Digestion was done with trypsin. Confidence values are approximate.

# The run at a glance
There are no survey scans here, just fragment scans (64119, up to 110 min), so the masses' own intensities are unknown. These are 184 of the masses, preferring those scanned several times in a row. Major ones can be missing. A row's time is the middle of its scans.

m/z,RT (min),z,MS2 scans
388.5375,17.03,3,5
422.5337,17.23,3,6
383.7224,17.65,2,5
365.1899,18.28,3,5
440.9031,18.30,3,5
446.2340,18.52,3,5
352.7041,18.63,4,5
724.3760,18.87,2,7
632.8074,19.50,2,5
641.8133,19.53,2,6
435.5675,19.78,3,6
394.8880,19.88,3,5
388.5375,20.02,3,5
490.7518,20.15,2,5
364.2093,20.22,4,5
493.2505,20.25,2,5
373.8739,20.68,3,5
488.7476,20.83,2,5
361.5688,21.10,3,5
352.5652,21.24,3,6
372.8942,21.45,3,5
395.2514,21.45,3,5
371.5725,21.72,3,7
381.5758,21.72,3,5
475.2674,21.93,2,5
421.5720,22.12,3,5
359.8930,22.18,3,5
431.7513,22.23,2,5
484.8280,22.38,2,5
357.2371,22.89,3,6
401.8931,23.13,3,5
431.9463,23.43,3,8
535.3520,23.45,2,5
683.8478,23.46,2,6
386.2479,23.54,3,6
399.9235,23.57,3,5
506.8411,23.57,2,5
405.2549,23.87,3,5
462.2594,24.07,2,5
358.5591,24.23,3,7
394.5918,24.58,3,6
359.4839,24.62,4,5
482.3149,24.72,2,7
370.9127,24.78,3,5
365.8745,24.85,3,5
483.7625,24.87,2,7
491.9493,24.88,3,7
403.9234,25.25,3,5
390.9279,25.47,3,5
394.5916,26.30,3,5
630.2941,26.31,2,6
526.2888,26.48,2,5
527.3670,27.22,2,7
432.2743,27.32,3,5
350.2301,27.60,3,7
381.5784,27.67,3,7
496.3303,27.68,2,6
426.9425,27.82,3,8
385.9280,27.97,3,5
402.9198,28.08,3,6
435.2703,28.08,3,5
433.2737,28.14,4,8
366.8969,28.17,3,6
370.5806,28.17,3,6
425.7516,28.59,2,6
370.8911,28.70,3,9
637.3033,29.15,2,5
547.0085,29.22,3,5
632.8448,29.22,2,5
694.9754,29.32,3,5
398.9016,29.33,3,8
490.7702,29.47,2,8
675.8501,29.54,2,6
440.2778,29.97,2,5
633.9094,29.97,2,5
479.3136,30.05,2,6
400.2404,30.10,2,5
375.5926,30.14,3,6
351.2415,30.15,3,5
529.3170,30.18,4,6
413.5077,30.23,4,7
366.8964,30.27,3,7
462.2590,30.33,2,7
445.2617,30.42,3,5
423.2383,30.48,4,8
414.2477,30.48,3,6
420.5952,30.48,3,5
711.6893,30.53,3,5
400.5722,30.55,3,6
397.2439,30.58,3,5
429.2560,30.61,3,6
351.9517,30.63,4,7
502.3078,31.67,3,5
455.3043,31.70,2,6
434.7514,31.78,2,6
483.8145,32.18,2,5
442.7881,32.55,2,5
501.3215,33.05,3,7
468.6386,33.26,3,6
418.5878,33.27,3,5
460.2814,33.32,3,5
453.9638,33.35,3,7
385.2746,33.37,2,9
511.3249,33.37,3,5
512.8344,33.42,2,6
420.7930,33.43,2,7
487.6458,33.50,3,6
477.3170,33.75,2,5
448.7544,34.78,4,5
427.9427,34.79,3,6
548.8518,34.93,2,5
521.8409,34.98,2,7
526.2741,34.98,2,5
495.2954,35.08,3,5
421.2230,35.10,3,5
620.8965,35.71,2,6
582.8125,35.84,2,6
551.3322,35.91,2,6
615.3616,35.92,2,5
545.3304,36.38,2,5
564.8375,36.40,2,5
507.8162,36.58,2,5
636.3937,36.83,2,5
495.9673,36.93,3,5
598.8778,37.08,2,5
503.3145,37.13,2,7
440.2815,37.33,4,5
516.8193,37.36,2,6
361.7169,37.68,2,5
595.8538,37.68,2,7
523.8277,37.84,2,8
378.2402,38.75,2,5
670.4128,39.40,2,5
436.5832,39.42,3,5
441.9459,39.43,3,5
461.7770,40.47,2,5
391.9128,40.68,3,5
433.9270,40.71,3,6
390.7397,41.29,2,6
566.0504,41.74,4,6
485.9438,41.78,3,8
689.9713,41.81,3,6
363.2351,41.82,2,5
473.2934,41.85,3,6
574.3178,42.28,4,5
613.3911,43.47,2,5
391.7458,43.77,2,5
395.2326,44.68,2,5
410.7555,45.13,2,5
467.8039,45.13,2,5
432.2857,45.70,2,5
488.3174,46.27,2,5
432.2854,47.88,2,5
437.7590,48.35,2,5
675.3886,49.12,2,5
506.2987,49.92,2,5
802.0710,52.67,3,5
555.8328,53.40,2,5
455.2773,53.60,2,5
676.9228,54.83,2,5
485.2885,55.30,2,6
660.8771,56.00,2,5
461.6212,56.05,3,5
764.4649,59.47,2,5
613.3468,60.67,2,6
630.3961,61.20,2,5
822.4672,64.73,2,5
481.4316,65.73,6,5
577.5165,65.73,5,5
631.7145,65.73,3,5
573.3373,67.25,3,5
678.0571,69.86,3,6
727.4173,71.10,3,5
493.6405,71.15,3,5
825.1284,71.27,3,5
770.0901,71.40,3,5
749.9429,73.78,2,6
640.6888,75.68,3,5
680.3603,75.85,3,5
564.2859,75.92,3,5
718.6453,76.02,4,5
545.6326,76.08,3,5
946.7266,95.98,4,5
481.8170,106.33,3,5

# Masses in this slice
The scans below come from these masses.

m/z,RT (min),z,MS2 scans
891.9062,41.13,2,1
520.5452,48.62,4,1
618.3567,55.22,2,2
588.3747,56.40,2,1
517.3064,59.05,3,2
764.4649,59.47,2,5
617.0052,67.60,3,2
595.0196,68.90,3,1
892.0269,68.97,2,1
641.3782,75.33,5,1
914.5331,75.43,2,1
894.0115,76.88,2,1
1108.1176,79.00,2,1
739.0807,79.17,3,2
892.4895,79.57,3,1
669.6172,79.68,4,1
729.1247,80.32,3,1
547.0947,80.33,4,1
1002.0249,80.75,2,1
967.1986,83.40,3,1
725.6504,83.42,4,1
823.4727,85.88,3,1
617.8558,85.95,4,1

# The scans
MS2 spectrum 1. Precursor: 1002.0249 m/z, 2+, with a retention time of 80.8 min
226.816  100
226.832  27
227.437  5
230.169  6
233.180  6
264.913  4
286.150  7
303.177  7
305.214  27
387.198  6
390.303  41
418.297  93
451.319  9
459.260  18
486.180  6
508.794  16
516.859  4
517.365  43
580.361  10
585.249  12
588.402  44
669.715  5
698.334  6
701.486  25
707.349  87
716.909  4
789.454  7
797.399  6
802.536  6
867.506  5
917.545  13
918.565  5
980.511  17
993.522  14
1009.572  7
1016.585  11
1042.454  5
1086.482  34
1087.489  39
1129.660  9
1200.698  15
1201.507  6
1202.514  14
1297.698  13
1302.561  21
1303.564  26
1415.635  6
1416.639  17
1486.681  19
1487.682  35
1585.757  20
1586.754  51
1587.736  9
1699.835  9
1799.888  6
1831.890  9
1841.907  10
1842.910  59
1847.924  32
Peak labels: 303.177: y2 +QR, 707.349: y6, 1086.482: y9 +TYD, 1201.507: y10 +D, 1302.561: y11 +T, 1415.635: y12 +I, 1486.681: y13 +A, 1585.757: y14 +V, 418.297: b1 +[+304.2071]-I, 517.365: b2 +V, 588.402: b3 +A, 701.486: b4 +I, 802.536: b5 +T, 286.150: y2-NH3, 387.198: y3-NH3, 390.303: a1, 305.214: tag ion, 1087.489: y9 13C, 1303.564: y11 13C
Suggested sequence: [+304.2071]-IVAITDTYDAMTTQR
Probability: 0.99

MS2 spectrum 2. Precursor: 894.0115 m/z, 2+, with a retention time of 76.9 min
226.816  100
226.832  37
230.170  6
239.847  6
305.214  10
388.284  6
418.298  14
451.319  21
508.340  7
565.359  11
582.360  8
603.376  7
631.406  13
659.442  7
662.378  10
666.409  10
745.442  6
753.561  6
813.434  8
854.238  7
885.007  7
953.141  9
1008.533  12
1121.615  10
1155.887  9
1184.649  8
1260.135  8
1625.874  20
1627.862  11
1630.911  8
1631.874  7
Peak labels: 451.319: y1 +K[+304.2071], 508.340: y2 +G, 565.359: y3 +G, 666.409: y4 +T, 1184.649: y8, 418.298: b1 +[+304.2071]-L, 603.376: b3 +GQ, 1008.533: b6 +FEE, 1121.615: b7 +L, 885.007: prec-H2O²⁺, 305.214: tag ion
Suggested sequence: [+304.2071]-LGQFEELTGGK[+304.2071]
Probability: 0.99

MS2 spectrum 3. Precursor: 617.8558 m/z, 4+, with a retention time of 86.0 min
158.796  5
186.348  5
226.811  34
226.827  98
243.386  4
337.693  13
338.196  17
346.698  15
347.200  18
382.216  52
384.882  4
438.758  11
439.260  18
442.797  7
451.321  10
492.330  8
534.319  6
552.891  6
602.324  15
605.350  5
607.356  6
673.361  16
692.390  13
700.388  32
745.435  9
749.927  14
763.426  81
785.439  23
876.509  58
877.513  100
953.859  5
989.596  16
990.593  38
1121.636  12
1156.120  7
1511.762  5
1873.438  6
Peak labels: 602.324: y6, 673.361: y7 +A, 442.797: b2²⁺ +[+304.2071]-FK[+304.2071], 492.330: b3²⁺ +V, 607.356: b5²⁺ +DD, 700.388: b7²⁺ +AD, 749.927: b8²⁺ +V, 785.439: b9²⁺ +A
Suggested sequence: [+304.2071]-FK[+304.2071]VDDADVALIAGEALGR
Probability: 0.90

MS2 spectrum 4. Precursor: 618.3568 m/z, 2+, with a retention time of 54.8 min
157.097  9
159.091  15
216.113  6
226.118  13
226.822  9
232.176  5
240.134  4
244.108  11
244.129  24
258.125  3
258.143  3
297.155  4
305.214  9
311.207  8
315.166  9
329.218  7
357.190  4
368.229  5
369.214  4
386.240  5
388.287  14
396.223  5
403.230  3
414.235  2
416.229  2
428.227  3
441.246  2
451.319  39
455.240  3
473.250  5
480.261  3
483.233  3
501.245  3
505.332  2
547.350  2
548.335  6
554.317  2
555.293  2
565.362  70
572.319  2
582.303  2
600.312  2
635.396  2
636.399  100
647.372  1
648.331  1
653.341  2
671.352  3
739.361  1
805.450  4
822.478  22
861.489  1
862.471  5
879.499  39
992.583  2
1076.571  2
Peak labels: 451.319: y1 +K[+304.2071], 565.362: y2 +N, 636.399: y3 +A, 822.478: y4 +W, 879.499: y5 +G, 992.583: y6 +L, 157.097: b2 +VG, 244.129: b3 +S, 414.235: b5 +LG, 600.312: b6 +W, 671.352: b7 +A, 547.350: y2-H2O, 548.335: y2-NH3, 805.450: y4-NH3, 403.230: y4-NH3²⁺, 862.471: y5-NH3, 226.118: b3-H2O, 396.223: b5-H2O, 582.303: b6-H2O, 653.341: b7-H2O, 386.240: a5, 572.319: a6, 216.113: int GW-CO, 240.134: int GSL-H2O, 244.108: int GW, 258.125: int WA, 258.143: int GSL, 315.166: int GSLG, 357.190: int LGW, 428.227: int LGWA, 159.091: imm(W), 305.214: tag ion
Suggested sequence: VGSLGWANK[+304.2071]
Probability: 0.99

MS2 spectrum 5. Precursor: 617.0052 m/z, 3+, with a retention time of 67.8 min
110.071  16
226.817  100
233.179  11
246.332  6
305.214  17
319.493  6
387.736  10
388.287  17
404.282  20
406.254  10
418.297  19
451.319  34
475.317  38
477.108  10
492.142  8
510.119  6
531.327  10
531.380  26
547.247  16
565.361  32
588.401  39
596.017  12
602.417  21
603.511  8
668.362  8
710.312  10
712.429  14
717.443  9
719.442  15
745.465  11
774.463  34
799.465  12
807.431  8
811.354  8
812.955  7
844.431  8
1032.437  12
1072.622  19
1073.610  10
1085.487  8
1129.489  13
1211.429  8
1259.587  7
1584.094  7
Peak labels: 451.319: y1 +K[+304.2071], 565.361: y2 +N, 712.429: y3 +F, 799.465: y4 +S, 418.297: b1 +[+304.2071]-L, 531.380: b2 +L, 602.417: b3 +A, 717.443: b4 +D, 774.463: b5 +G, 305.214: tag ion
Suggested sequence: [+304.2071]-LLADGM[+15.9949]ESFNK[+304.2071]
Probability: 0.99
Probably co-isolated: [+304.2071]-VAIMPGYTYGEEGR/3 at m/z 616.31, with 475.317: b2, 547.247: y5, 588.401: b3, 710.312: y6, 719.442: b4, 811.354: y7

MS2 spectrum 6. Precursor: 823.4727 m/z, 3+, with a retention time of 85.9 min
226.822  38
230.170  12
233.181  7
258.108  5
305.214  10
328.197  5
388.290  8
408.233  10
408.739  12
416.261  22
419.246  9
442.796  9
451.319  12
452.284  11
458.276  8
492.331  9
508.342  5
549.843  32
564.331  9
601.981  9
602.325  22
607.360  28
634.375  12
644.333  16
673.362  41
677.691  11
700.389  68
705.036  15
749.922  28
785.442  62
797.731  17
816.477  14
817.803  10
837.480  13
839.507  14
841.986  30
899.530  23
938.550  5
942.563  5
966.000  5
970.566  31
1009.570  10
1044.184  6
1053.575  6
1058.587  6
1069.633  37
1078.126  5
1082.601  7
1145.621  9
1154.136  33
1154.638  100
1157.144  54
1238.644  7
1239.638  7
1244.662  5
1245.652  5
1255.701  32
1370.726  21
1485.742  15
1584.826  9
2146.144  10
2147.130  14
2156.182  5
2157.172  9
The same neutral mass as scan 3, at another charge and at about the same time. The peaks in common include that scan's b2²⁺, b3²⁺, b5²⁺, b7²⁺, b8²⁺, b9²⁺, y6 and y7.
Peak labels: 416.261: y4, 602.325: y6 +GE, 673.362: y7 +A, 899.530: y9 +LI, 970.566: y10 +A, 1069.633: y11 +V, 1255.701: y13 +AD, 1370.726: y14 +D, 1485.742: y15 +D, 1584.826: y16 +V, 452.284: b1 +[+304.2071]-F, 442.796: b2²⁺ +K[+304.2071], 492.331: b3²⁺ +V, 549.843: b4²⁺ +D, 607.360: b5²⁺ +D, 700.389: b7²⁺ +AD, 749.922: b8²⁺ +V, 785.442: b9²⁺ +A, 841.986: b10²⁺ +L, 328.197: y3-NH3, 817.803: prec-NH3³⁺, 258.108: int AGE, 305.214: tag ion
Suggested sequence: [+304.2071]-FK[+304.2071]VDDADVALIAGEALGR
Probability: 0.99

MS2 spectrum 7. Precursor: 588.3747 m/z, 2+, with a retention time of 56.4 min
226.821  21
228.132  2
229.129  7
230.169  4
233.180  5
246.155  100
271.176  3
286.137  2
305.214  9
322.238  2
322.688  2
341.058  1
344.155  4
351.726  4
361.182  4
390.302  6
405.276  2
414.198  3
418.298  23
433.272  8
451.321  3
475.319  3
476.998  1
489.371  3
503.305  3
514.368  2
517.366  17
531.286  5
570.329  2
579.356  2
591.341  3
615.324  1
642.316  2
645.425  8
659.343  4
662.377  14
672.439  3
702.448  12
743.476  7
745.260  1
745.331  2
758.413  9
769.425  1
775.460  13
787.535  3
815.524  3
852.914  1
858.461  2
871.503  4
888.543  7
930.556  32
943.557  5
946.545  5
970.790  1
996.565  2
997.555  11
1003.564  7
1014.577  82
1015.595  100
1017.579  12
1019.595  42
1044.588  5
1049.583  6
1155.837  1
Peak labels: 514.368: y4, 672.439: y6 +SA, 743.476: y7 +A, 433.272: b1 +[+304.2071]-Q, 591.341: b3 +AS, 662.377: b4 +A, 775.460: b5 +I, 888.543: b6 +L, 271.176: y2-NH3, 405.276: a1, 305.214: tag ion
Suggested sequence: [+304.2071]-QASAILIR
Probability: 0.90
Probably co-isolated: [+304.2071]-LVQGLDAR/2 at m/z 588.36, with 246.155: y2, 361.182: y3, 517.366: b2, 531.286: y5, 645.425: b3, 659.343: y6, 702.448: b4, 758.413: y7, 815.524: b5, 930.556: b6

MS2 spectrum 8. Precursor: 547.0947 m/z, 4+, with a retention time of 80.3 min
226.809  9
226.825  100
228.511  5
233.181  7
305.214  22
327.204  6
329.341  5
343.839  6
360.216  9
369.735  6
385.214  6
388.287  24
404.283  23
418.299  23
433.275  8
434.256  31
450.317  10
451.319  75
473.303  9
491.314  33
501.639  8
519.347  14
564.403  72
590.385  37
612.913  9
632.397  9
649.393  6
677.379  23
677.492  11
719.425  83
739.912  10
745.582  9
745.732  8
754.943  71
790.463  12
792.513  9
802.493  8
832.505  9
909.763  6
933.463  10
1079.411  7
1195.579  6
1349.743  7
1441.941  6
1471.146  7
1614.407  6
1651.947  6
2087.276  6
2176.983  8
Peak labels: 451.319: y1 +K[+304.2071], 564.403: y2 +L, 677.492: y3 +L, 792.513: y4 +D, 612.913: y5²⁺ +K[+304.2071], 404.283: b1 +[+304.2071]-V, 491.314: b2 +S, 590.385: b3 +V, 719.425: b4 +E, 832.505: b5 +L, 754.943: b8²⁺ +EK[+304.2071]D, 473.303: b2-H2O, 677.379: int EK[+304.2071]D, 790.463: int LEK[+304.2071]D, 305.214: tag ion
Suggested sequence: [+304.2071]-VSVELEK[+304.2071]DLLK[+304.2071]
Probability: 0.99

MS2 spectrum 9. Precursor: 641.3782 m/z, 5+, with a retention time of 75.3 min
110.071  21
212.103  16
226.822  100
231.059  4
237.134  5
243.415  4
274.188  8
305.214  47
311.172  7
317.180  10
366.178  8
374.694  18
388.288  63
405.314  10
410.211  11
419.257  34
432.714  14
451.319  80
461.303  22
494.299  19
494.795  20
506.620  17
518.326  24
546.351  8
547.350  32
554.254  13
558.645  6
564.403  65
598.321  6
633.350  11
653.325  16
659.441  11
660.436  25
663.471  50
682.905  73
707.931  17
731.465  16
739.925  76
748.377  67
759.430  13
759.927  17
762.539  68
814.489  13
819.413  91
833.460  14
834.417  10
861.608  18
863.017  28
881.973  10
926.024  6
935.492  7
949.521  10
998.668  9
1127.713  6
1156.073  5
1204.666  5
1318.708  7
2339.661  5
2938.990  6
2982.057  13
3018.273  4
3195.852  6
Peak labels: 451.319: y1 +K[+304.2071], 564.403: y2 +L, 663.471: y3 +V, 762.539: y4 +V, 861.608: y5 +V, 998.668: y6 +H, 1127.713: y7 +E, 707.931: y10²⁺ +TSV, 814.489: y12²⁺ +NV, 863.017: y13²⁺ +P, 419.257: b1 +[+304.2071]-N, 518.326: b2 +V, 633.350: b3 +D, 748.377: b4 +D, 819.413: b5 +A, 682.905: b7²⁺ +LK[+304.2071], 739.925: b8²⁺ +N, 212.103: int NP, 231.059: int DD, 237.134: int HV, 311.172: int PNV, 366.178: int VEH, 547.350: int K[+304.2071]N, 598.321: int PNVTSV, 660.436: int LK[+304.2071]N, 110.071: imm(H), 305.214: tag ion
Suggested sequence: [+304.2071]-NVDDALK[+304.2071]NPNVTSVEHVVVLK[+304.2071]
Probability: 0.99

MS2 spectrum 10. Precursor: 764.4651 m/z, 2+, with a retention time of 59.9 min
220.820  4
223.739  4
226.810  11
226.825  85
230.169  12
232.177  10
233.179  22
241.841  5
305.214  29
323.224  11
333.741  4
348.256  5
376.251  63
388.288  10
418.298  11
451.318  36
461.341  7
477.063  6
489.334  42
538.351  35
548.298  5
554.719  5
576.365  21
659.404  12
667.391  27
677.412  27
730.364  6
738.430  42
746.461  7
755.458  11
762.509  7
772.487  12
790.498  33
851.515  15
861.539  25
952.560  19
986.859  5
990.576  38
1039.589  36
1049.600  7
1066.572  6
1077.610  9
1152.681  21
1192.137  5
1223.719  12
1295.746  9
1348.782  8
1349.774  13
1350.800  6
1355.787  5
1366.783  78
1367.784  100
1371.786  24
Peak labels: 451.318: y1 +K[+304.2071], 538.351: y2 +S, 667.391: y3 +E, 738.430: y4 +A, 851.515: y5 +I, 952.560: y6 +T, 1039.589: y7 +S, 1152.681: y8 +I, 376.251: b1 +[+304.2071]-A, 489.334: b2 +I, 576.365: b3 +S, 677.412: b4 +T, 790.498: b5 +I, 861.539: b6 +A, 990.576: b7 +E, 1077.610: b8 +S, 659.404: b4-H2O, 772.487: b5-H2O, 348.256: a1, 461.341: a2, 755.458: prec-H2O²⁺, 305.214: tag ion
Suggested sequence: [+304.2071]-AISTIAESK[+304.2071]
Probability: 0.99

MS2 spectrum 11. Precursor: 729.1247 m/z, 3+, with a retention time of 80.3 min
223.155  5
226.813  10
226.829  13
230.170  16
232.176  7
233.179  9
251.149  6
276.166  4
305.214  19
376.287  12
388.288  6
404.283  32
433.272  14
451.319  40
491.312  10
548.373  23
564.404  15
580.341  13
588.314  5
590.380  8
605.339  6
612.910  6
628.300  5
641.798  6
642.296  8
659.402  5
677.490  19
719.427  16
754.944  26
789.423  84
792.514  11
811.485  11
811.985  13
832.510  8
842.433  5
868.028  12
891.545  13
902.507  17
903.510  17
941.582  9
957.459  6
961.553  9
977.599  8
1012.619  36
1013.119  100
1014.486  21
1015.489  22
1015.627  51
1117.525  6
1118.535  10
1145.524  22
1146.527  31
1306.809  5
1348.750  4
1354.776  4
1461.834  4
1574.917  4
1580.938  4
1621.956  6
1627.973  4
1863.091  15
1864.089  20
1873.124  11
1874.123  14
The same neutral mass as scan 8, in a different charge state and at about the same time. The peaks in common include that scan's b4, b5, b8²⁺, y1, y2, y3, y4 and y5²⁺.
Peak labels: 451.319: y1 +K[+304.2071], 564.404: y2 +L, 677.490: y3 +L, 792.514: y4 +D, 612.910: y5²⁺ +K[+304.2071], 891.545: y10²⁺, 404.283: b1 +[+304.2071]-V, 491.312: b2 +S, 590.380: b3 +V, 719.427: b4 +E, 832.510: b5 +L, 961.553: b6 +E, 754.944: b8²⁺ +K[+304.2071]D, 1621.956: b9 +L, 811.485: b9²⁺, 868.028: b10²⁺ +L, 376.287: a1, 305.214: tag ion, 811.985: b9²⁺ 13C
Suggested sequence: [+304.2071]-VSVELEK[+304.2071]DLLK[+304.2071]
Probability: 0.99
Probably co-isolated: [+304.2071]-QFFDDGMHLPSPYGIR/3 at m/z 728.70, with 580.341: b2, 605.339: y5, 789.423: y7, 842.433: b4, 902.507: y8, 957.459: b5, 1014.486: b6, 1145.524: b7

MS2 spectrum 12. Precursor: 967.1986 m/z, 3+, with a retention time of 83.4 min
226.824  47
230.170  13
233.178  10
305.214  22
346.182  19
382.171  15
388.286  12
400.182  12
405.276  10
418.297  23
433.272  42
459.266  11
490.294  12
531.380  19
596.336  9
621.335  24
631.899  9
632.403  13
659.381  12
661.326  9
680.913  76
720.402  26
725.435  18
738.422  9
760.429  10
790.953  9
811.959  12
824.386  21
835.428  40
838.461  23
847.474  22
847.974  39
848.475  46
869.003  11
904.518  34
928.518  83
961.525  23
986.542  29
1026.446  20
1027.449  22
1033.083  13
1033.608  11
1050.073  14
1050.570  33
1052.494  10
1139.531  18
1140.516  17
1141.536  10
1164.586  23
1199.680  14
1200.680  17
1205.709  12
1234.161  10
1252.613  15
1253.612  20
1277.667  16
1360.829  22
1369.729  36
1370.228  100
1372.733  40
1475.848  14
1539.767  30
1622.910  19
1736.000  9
Peak labels: 346.182: y3 +GNR, 459.266: y4 +I, 659.381: y6 +SL, 760.429: y7 +T, 928.518: y9 +PA, 1360.829: y10 +K[+304.2071], 680.913: y10²⁺, 1475.848: y11 +D, 738.422: y11²⁺, 1622.910: y12 +F, 811.959: y12²⁺, 1736.000: y13 +L, 1033.083: y16²⁺ +ESL, 1234.161: y20²⁺, 433.272: b1 +[+304.2071]-Q, 490.294: b2 +G, 621.335: b3 +M, 720.402: b4 +V, 835.428: b5 +D, 1164.586: b8 +ESL, 1277.667: b9 +L, 1539.767: b11 +FD, 986.542: b12²⁺ +K[+304.2071], 405.276: a1, 961.525: prec-NH3³⁺, 305.214: tag ion
Suggested sequence: [+304.2071]-QGMVDESLLFDK[+304.2071]PATSLIGNR
Probability: 0.99
Probably co-isolated: [+304.2071]-ILPSK[+304.2071]DGEMNIYEPTNSIIISDYGSNIDR/4 at m/z 966.51, with 531.380: b2, 661.326: y6, 824.386: y7, 1026.446: y9, 1139.531: y10, 1252.613: y11

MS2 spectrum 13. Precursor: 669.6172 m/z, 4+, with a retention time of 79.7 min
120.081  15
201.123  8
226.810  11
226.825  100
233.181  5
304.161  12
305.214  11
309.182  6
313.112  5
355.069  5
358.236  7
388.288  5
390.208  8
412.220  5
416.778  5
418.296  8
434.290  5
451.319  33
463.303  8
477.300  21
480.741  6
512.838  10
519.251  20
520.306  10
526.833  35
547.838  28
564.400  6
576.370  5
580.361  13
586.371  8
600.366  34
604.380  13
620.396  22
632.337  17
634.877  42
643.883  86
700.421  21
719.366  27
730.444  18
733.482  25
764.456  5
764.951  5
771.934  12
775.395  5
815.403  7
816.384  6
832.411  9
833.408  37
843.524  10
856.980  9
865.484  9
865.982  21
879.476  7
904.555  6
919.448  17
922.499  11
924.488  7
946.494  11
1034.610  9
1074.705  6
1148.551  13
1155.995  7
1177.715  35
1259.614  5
Peak labels: 390.208: y3 +NTR, 519.251: y4 +E, 632.337: y5 +L, 719.366: y6 +S, 833.408: y7 +N, 946.494: y8 +L, 1148.551: y10 +SD, 477.300: b3²⁺ +[+304.2071]-K[+304.2071]SE, 526.833: b4²⁺ +V, 600.366: b5²⁺ +F, 643.883: b6²⁺ +S, 700.421: b7²⁺ +L, 764.456: b8²⁺ +Q, 865.484: b10²⁺ +SD, 815.403: y7-H2O, 816.384: y7-NH3, 634.877: b6-H2O²⁺, 201.123: int SL, 120.081: imm(F), 305.214: tag ion, 764.951: b8²⁺ 13C
Suggested sequence: [+304.2071]-K[+304.2071]SEVFSLQSDLNSLENTR
Probability: 0.99
Probably co-isolated: [+304.2071]-NTPIIFVSGAATIDER/3 at m/z 670.04, with 304.161: y2, 520.306: b2, 730.444: b4, 775.395: y7, 832.411: y8, 843.524: b5, 919.448: y9

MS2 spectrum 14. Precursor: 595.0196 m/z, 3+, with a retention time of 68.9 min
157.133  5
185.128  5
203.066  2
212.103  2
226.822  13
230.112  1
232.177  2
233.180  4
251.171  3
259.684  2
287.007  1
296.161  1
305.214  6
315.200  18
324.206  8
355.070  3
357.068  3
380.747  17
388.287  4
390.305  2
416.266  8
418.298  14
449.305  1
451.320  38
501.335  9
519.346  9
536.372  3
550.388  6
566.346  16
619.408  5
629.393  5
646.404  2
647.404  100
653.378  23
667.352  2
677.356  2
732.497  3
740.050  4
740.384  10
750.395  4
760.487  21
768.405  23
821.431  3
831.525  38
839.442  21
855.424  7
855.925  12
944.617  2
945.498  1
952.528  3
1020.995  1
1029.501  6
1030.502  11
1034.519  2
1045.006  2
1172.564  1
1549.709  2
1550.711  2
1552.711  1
Peak labels: 451.320: y1 +K[+304.2071], 566.346: y2 +D, 653.378: y3 +S, 768.405: y4 +D, 839.442: y5 +A, 952.528: y6 +I, 418.298: b1 +[+304.2071]-L, 519.346: b2 +T, 647.404: b3 +Q, 760.487: b4 +I, 831.525: b5 +A, 944.617: b6 +I, 750.395: y4-H2O, 821.431: y5-H2O, 501.335: b2-H2O, 629.393: b3-H2O, 390.305: a1, 619.408: a3, 732.497: a4, 157.133: int IA-CO, 185.128: int IA, 203.066: int DS, 212.103: int TQ-H2O, 230.112: int TQ, 305.214: tag ion
Suggested sequence: [+304.2071]-LTQIAIADSDK[+304.2071]
Probability: 0.99

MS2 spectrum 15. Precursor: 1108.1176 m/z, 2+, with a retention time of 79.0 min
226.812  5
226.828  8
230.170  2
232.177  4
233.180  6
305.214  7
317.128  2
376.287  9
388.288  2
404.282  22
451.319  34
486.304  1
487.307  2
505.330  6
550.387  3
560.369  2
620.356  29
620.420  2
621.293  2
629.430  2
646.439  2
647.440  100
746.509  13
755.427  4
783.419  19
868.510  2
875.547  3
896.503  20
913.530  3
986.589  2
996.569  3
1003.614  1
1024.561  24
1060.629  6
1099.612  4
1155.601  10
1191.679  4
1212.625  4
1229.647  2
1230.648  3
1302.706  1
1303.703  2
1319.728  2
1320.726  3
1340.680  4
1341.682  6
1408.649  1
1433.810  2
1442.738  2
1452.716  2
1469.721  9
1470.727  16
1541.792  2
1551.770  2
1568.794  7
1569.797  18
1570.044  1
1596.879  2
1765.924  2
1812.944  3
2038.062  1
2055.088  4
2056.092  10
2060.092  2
Peak labels: 451.319: y1 +K[+304.2071], 550.387: y2 +V, 647.440: y3 +P, 746.509: y4 +V, 875.547: y5 +E, 1003.614: y6 +Q, 1060.629: y7 +G, 1191.679: y8 +M, 1319.728: y9 +Q, 404.282: b1 +[+304.2071]-V, 505.330: b2 +T, 620.356: b3 +D, 783.419: b4 +Y, 896.503: b5 +L, 1024.561: b6 +Q, 1155.601: b7 +M, 1212.625: b8 +G, 1340.680: b9 +Q, 1469.721: b10 +E, 1568.794: b11 +V, 629.430: y3-H2O, 986.589: y6-NH3, 1302.706: y9-NH3, 1551.770: b11-NH3, 376.287: a1, 755.427: a4, 868.510: a5, 996.569: a6, 1099.612: prec-NH3²⁺, 317.128: int QMG, 305.214: tag ion, 1303.703: y9-NH3 13C
Suggested sequence: [+304.2071]-VTDYLQMGQEVPVK[+304.2071]
Probability: 0.99

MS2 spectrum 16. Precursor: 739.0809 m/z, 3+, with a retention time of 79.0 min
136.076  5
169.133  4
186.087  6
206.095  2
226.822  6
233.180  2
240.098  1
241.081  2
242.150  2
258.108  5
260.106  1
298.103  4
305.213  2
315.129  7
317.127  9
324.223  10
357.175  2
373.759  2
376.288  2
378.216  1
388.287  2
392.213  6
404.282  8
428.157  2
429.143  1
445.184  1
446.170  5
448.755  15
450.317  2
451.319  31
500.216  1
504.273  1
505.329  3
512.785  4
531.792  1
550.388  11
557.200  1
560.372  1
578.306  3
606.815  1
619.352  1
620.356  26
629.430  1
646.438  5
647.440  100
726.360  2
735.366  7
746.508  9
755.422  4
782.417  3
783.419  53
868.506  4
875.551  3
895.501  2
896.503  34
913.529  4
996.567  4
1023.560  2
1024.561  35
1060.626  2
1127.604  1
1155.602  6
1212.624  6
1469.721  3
The same neutral mass as scan 15, in a different charge state and at about the same time. Shared peaks include scan 15's b8, b10, y1, y2, y3, y4, y5 and y7.
Peak labels: 451.319: y1 +K[+304.2071], 550.388: y2 +V, 647.440: y3 +P, 324.223: y3²⁺, 746.508: y4 +V, 373.759: y4²⁺, 875.551: y5 +E, 1060.626: y7 +GQ, 404.282: b1 +[+304.2071]-V, 505.329: b2 +T, 620.356: b3 +D, 783.419: b4 +Y, 896.503: b5 +L, 1024.561: b6 +Q, 1155.602: b7 +M, 1212.624: b8 +G, 1469.721: b10 +QE, 629.430: y3-H2O, 376.288: a1, 755.422: a4, 868.506: a5, 996.567: a6, 1127.604: a7, 186.087: int GQ, 240.098: int QE-H2O, 242.150: int LQ, 258.108: int QE, 260.106: int QM, 315.129: int GQE, 317.127: int QMG, 357.175: int QEV, 445.184: int QMGQ, 446.170: int MGQE, 136.076: imm(Y), 305.213: tag ion
Suggested sequence: [+304.2071]-VTDYLQMGQEVPVK[+304.2071]
Probability: 0.99

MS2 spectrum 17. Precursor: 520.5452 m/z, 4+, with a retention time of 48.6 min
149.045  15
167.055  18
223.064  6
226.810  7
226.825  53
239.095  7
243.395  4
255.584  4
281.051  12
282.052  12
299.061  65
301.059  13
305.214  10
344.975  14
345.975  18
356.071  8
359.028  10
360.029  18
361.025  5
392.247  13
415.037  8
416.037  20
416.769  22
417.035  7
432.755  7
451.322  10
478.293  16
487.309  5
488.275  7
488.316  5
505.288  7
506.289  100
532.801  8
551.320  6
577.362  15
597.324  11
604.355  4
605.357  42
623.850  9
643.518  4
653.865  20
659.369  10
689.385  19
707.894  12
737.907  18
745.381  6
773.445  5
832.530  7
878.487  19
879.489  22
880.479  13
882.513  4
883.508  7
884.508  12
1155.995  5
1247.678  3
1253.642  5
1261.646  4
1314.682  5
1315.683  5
Peak labels: no ion series assigned
Suggested sequence: not identified

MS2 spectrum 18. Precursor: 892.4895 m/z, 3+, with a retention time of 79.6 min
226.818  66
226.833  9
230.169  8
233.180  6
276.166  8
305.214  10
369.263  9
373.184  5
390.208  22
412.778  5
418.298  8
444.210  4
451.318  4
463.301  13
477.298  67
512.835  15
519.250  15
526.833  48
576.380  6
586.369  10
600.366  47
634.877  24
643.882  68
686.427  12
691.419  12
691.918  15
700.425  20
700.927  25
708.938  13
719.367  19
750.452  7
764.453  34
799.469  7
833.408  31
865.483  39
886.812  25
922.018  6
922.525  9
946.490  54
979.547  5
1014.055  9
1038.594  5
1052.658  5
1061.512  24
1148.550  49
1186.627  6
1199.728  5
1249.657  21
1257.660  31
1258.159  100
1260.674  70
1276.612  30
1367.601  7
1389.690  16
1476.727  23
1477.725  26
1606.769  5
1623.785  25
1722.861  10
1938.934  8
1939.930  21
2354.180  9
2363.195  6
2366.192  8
The same neutral mass as scan 13, at another charge and at about the same time. Recurring here: that scan's b8²⁺, b10²⁺, y3, y4, y6, y7, y8 and y10.
Peak labels: 276.166: y2 +TR, 390.208: y3 +N, 519.250: y4 +E, 719.367: y6 +SL, 833.408: y7 +N, 946.490: y8 +L, 1061.512: y9 +D, 1148.550: y10 +S, 1276.612: y11 +Q, 1389.690: y12 +L, 1476.727: y13 +S, 1623.785: y14 +F, 1722.861: y15 +V, 1938.934: y17 +SE, 369.263: b1²⁺ +[+304.2071]-K[+304.2071], 412.778: b2²⁺ +S, 477.298: b3²⁺ +E, 1052.658: b4 +V, 526.833: b4²⁺, 1199.728: b5 +F, 600.366: b5²⁺, 643.882: b6²⁺ +S, 700.425: b7²⁺ +L, 764.453: b8²⁺ +Q, 865.483: b10²⁺ +SD, 922.018: b11²⁺ +L, 373.184: y3-NH3, 1606.769: y14-NH3, 634.877: b6-H2O²⁺, 691.419: b7-H2O²⁺, 1014.055: b13-NH3²⁺, 886.812: prec-NH3³⁺, 444.210: int LQSD, 305.214: tag ion, 691.918: b7-H2O²⁺ 13C, 700.927: b7²⁺ 13C, 922.525: b11²⁺ 13C, 1477.725: y13 13C
Suggested sequence: [+304.2071]-K[+304.2071]SEVFSLQSDLNSLENTR
Probability: 0.99

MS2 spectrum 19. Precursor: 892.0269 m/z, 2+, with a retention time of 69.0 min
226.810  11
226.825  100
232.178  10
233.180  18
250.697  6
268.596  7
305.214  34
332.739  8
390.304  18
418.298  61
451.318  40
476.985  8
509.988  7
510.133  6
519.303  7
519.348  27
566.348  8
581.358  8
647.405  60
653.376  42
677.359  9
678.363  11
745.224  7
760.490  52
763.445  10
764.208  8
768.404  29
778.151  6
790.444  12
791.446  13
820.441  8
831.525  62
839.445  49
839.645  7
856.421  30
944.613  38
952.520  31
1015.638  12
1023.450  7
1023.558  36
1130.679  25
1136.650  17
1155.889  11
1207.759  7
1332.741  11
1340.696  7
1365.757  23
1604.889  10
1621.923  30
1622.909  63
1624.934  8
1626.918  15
The same neutral mass as scan 14, in a different charge state and at about the same time. Recurring here: that scan's b5, b6, y1, y2, y3, y4, y5 and y6.
Peak labels: 451.318: y1 +K[+304.2071], 566.348: y2 +D, 653.376: y3 +S, 768.404: y4 +D, 839.445: y5 +A, 952.520: y6 +I, 1023.558: y7 +A, 1136.650: y8 +I, 1365.757: y10 +TQ, 418.298: b1 +[+304.2071]-L, 519.348: b2 +T, 647.405: b3 +Q, 760.490: b4 +I, 831.525: b5 +A, 944.613: b6 +I, 1015.638: b7 +A, 1130.679: b8 +D, 1332.741: b10 +SD, 390.304: a1, 305.214: tag ion
Suggested sequence: [+304.2071]-LTQIAIADSDK[+304.2071]
Probability: 0.99

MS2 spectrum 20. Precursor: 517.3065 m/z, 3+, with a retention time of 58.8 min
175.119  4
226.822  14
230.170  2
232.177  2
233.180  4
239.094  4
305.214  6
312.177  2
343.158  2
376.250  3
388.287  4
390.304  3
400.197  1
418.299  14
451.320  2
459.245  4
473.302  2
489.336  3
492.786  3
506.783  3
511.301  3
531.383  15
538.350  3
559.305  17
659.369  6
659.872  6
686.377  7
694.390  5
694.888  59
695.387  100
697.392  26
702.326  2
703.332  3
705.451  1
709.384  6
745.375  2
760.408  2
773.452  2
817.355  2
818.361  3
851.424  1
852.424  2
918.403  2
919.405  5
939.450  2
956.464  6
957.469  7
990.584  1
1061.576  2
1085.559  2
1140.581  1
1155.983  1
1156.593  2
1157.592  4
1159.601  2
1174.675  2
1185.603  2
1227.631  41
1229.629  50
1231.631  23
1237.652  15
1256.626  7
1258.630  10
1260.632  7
Peak labels: no ion series assigned
Suggested sequence: unassigned

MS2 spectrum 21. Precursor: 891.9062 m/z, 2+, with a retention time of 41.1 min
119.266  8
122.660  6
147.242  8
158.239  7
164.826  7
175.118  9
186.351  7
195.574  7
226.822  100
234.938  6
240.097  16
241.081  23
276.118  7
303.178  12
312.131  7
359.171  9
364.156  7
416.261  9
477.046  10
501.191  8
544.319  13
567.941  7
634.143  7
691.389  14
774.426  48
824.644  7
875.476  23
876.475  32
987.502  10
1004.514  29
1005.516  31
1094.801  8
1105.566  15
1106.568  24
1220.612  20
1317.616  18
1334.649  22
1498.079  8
Peak labels: no ion series assigned
Suggested sequence: none found

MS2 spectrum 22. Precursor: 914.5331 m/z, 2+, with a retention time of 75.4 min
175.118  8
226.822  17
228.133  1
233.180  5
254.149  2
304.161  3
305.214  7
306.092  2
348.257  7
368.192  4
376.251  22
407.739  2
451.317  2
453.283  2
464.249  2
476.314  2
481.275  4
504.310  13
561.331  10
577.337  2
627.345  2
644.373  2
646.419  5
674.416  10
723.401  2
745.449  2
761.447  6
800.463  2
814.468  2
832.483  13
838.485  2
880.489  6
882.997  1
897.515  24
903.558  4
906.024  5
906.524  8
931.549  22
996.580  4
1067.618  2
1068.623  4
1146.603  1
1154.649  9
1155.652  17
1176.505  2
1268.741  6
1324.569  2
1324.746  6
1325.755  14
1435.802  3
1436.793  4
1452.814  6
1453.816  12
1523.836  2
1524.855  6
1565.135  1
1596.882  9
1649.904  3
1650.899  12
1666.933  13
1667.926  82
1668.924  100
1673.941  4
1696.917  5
Peak labels: 175.118: y1 +R, 304.161: y2 +E, 644.373: y5 +NLI, 800.463: y7 +GV, 897.515: y8 +P, 996.580: y9 +V, 1067.618: y10 +A, 1154.649: y11 +S, 1324.746: y13 +GI, 1452.814: y14 +Q, 376.251: b1 +[+304.2071]-A, 504.310: b2 +Q, 561.331: b3 +G, 674.416: b4 +I, 761.447: b5 +S, 832.483: b6 +A, 931.549: b7 +V, 627.345: y5-NH3, 880.489: y8-NH3, 814.468: b6-H2O, 348.257: a1, 476.314: a2, 646.419: a4, 903.558: a7, 906.024: prec-NH3²⁺, 254.149: int VPG, 368.192: int PGVN, 481.275: int PGVNL, 305.214: tag ion, 906.524: prec-NH3²⁺ 13C
Suggested sequence: [+304.2071]-AQGISAVPGVNLIER
Probability: 0.99

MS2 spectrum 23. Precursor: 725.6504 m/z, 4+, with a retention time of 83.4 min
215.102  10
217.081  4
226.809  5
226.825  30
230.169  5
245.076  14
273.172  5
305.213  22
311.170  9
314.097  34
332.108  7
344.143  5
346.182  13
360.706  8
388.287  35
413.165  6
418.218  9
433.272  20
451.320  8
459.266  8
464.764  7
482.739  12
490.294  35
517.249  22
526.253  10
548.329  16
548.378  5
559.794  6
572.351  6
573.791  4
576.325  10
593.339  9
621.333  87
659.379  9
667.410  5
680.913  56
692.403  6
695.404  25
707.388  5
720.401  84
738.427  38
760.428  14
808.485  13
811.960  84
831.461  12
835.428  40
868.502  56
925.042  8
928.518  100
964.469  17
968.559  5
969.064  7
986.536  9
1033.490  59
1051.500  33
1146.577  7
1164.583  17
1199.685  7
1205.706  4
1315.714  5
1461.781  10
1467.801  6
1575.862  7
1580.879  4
The same neutral mass as scan 12, in a different charge state and at about the same time. Recurring here: scan 12's y3, y4, y6, y7, y9, y10²⁺, y11²⁺ and y12²⁺.
Peak labels: 346.182: y3 +GNR, 459.266: y4 +I, 572.351: y5 +L, 659.379: y6 +S, 760.428: y7 +T, 831.461: y8 +A, 928.518: y9 +P, 464.764: y9²⁺, 680.913: y10²⁺ +K[+304.2071], 738.427: y11²⁺ +D, 811.960: y12²⁺ +F, 868.502: y13²⁺ +L, 925.042: y14²⁺ +L, 968.559: y15²⁺ +S, 433.272: b1 +[+304.2071]-Q, 490.294: b2 +G, 621.333: b3 +M, 720.401: b4 +V, 835.428: b5 +D, 964.469: b6 +E, 1051.500: b7 +S, 1164.583: b8 +L, 986.536: b12²⁺, 1033.490: b7-H2O, 1146.577: b8-H2O, 593.339: a3, 692.403: a4, 215.102: int VD, 217.081: int ES, 245.076: int DE, 314.097: int DES-H2O, 332.108: int DES, 344.143: int VDE, 695.404: int FDK[+304.2071], 808.485: int LFDK[+304.2071], 305.213: tag ion, 969.064: y15²⁺ 13C
Suggested sequence: [+304.2071]-QGMVDESLLFDK[+304.2071]PATSLIGNR
Probability: 0.99

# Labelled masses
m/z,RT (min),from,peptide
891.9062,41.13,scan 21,unassigned
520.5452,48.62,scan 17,unassigned
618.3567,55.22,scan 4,VGSLGWANK[+304.2071]
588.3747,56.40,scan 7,[+304.2071]-QASAILIR
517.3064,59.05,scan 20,unassigned
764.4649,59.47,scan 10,[+304.2071]-AISTIAESK[+304.2071]
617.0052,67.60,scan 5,[+304.2071]-LLADGM[+15.9949]ESFNK[+304.2071]
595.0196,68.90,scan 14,[+304.2071]-LTQIAIADSDK[+304.2071]
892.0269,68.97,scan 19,[+304.2071]-LTQIAIADSDK[+304.2071]
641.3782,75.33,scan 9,[+304.2071]-NVDDALK[+304.2071]NPNVTSVEHVVVLK[+304.2071]
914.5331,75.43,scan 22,[+304.2071]-AQGISAVPGVNLIER
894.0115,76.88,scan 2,[+304.2071]-LGQFEELTGGK[+304.2071]
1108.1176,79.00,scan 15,[+304.2071]-VTDYLQMGQEVPVK[+304.2071]
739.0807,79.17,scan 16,[+304.2071]-VTDYLQMGQEVPVK[+304.2071]
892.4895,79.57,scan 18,[+304.2071]-K[+304.2071]SEVFSLQSDLNSLENTR
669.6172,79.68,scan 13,[+304.2071]-K[+304.2071]SEVFSLQSDLNSLENTR
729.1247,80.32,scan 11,[+304.2071]-VSVELEK[+304.2071]DLLK[+304.2071]
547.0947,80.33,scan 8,[+304.2071]-VSVELEK[+304.2071]DLLK[+304.2071]
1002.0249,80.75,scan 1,[+304.2071]-IVAITDTYDAMTTQR
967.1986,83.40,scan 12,[+304.2071]-QGMVDESLLFDK[+304.2071]PATSLIGNR
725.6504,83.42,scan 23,[+304.2071]-QGMVDESLLFDK[+304.2071]PATSLIGNR
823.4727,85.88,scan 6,[+304.2071]-FK[+304.2071]VDDADVALIAGEALGR
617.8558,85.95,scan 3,[+304.2071]-FK[+304.2071]VDDADVALIAGEALGR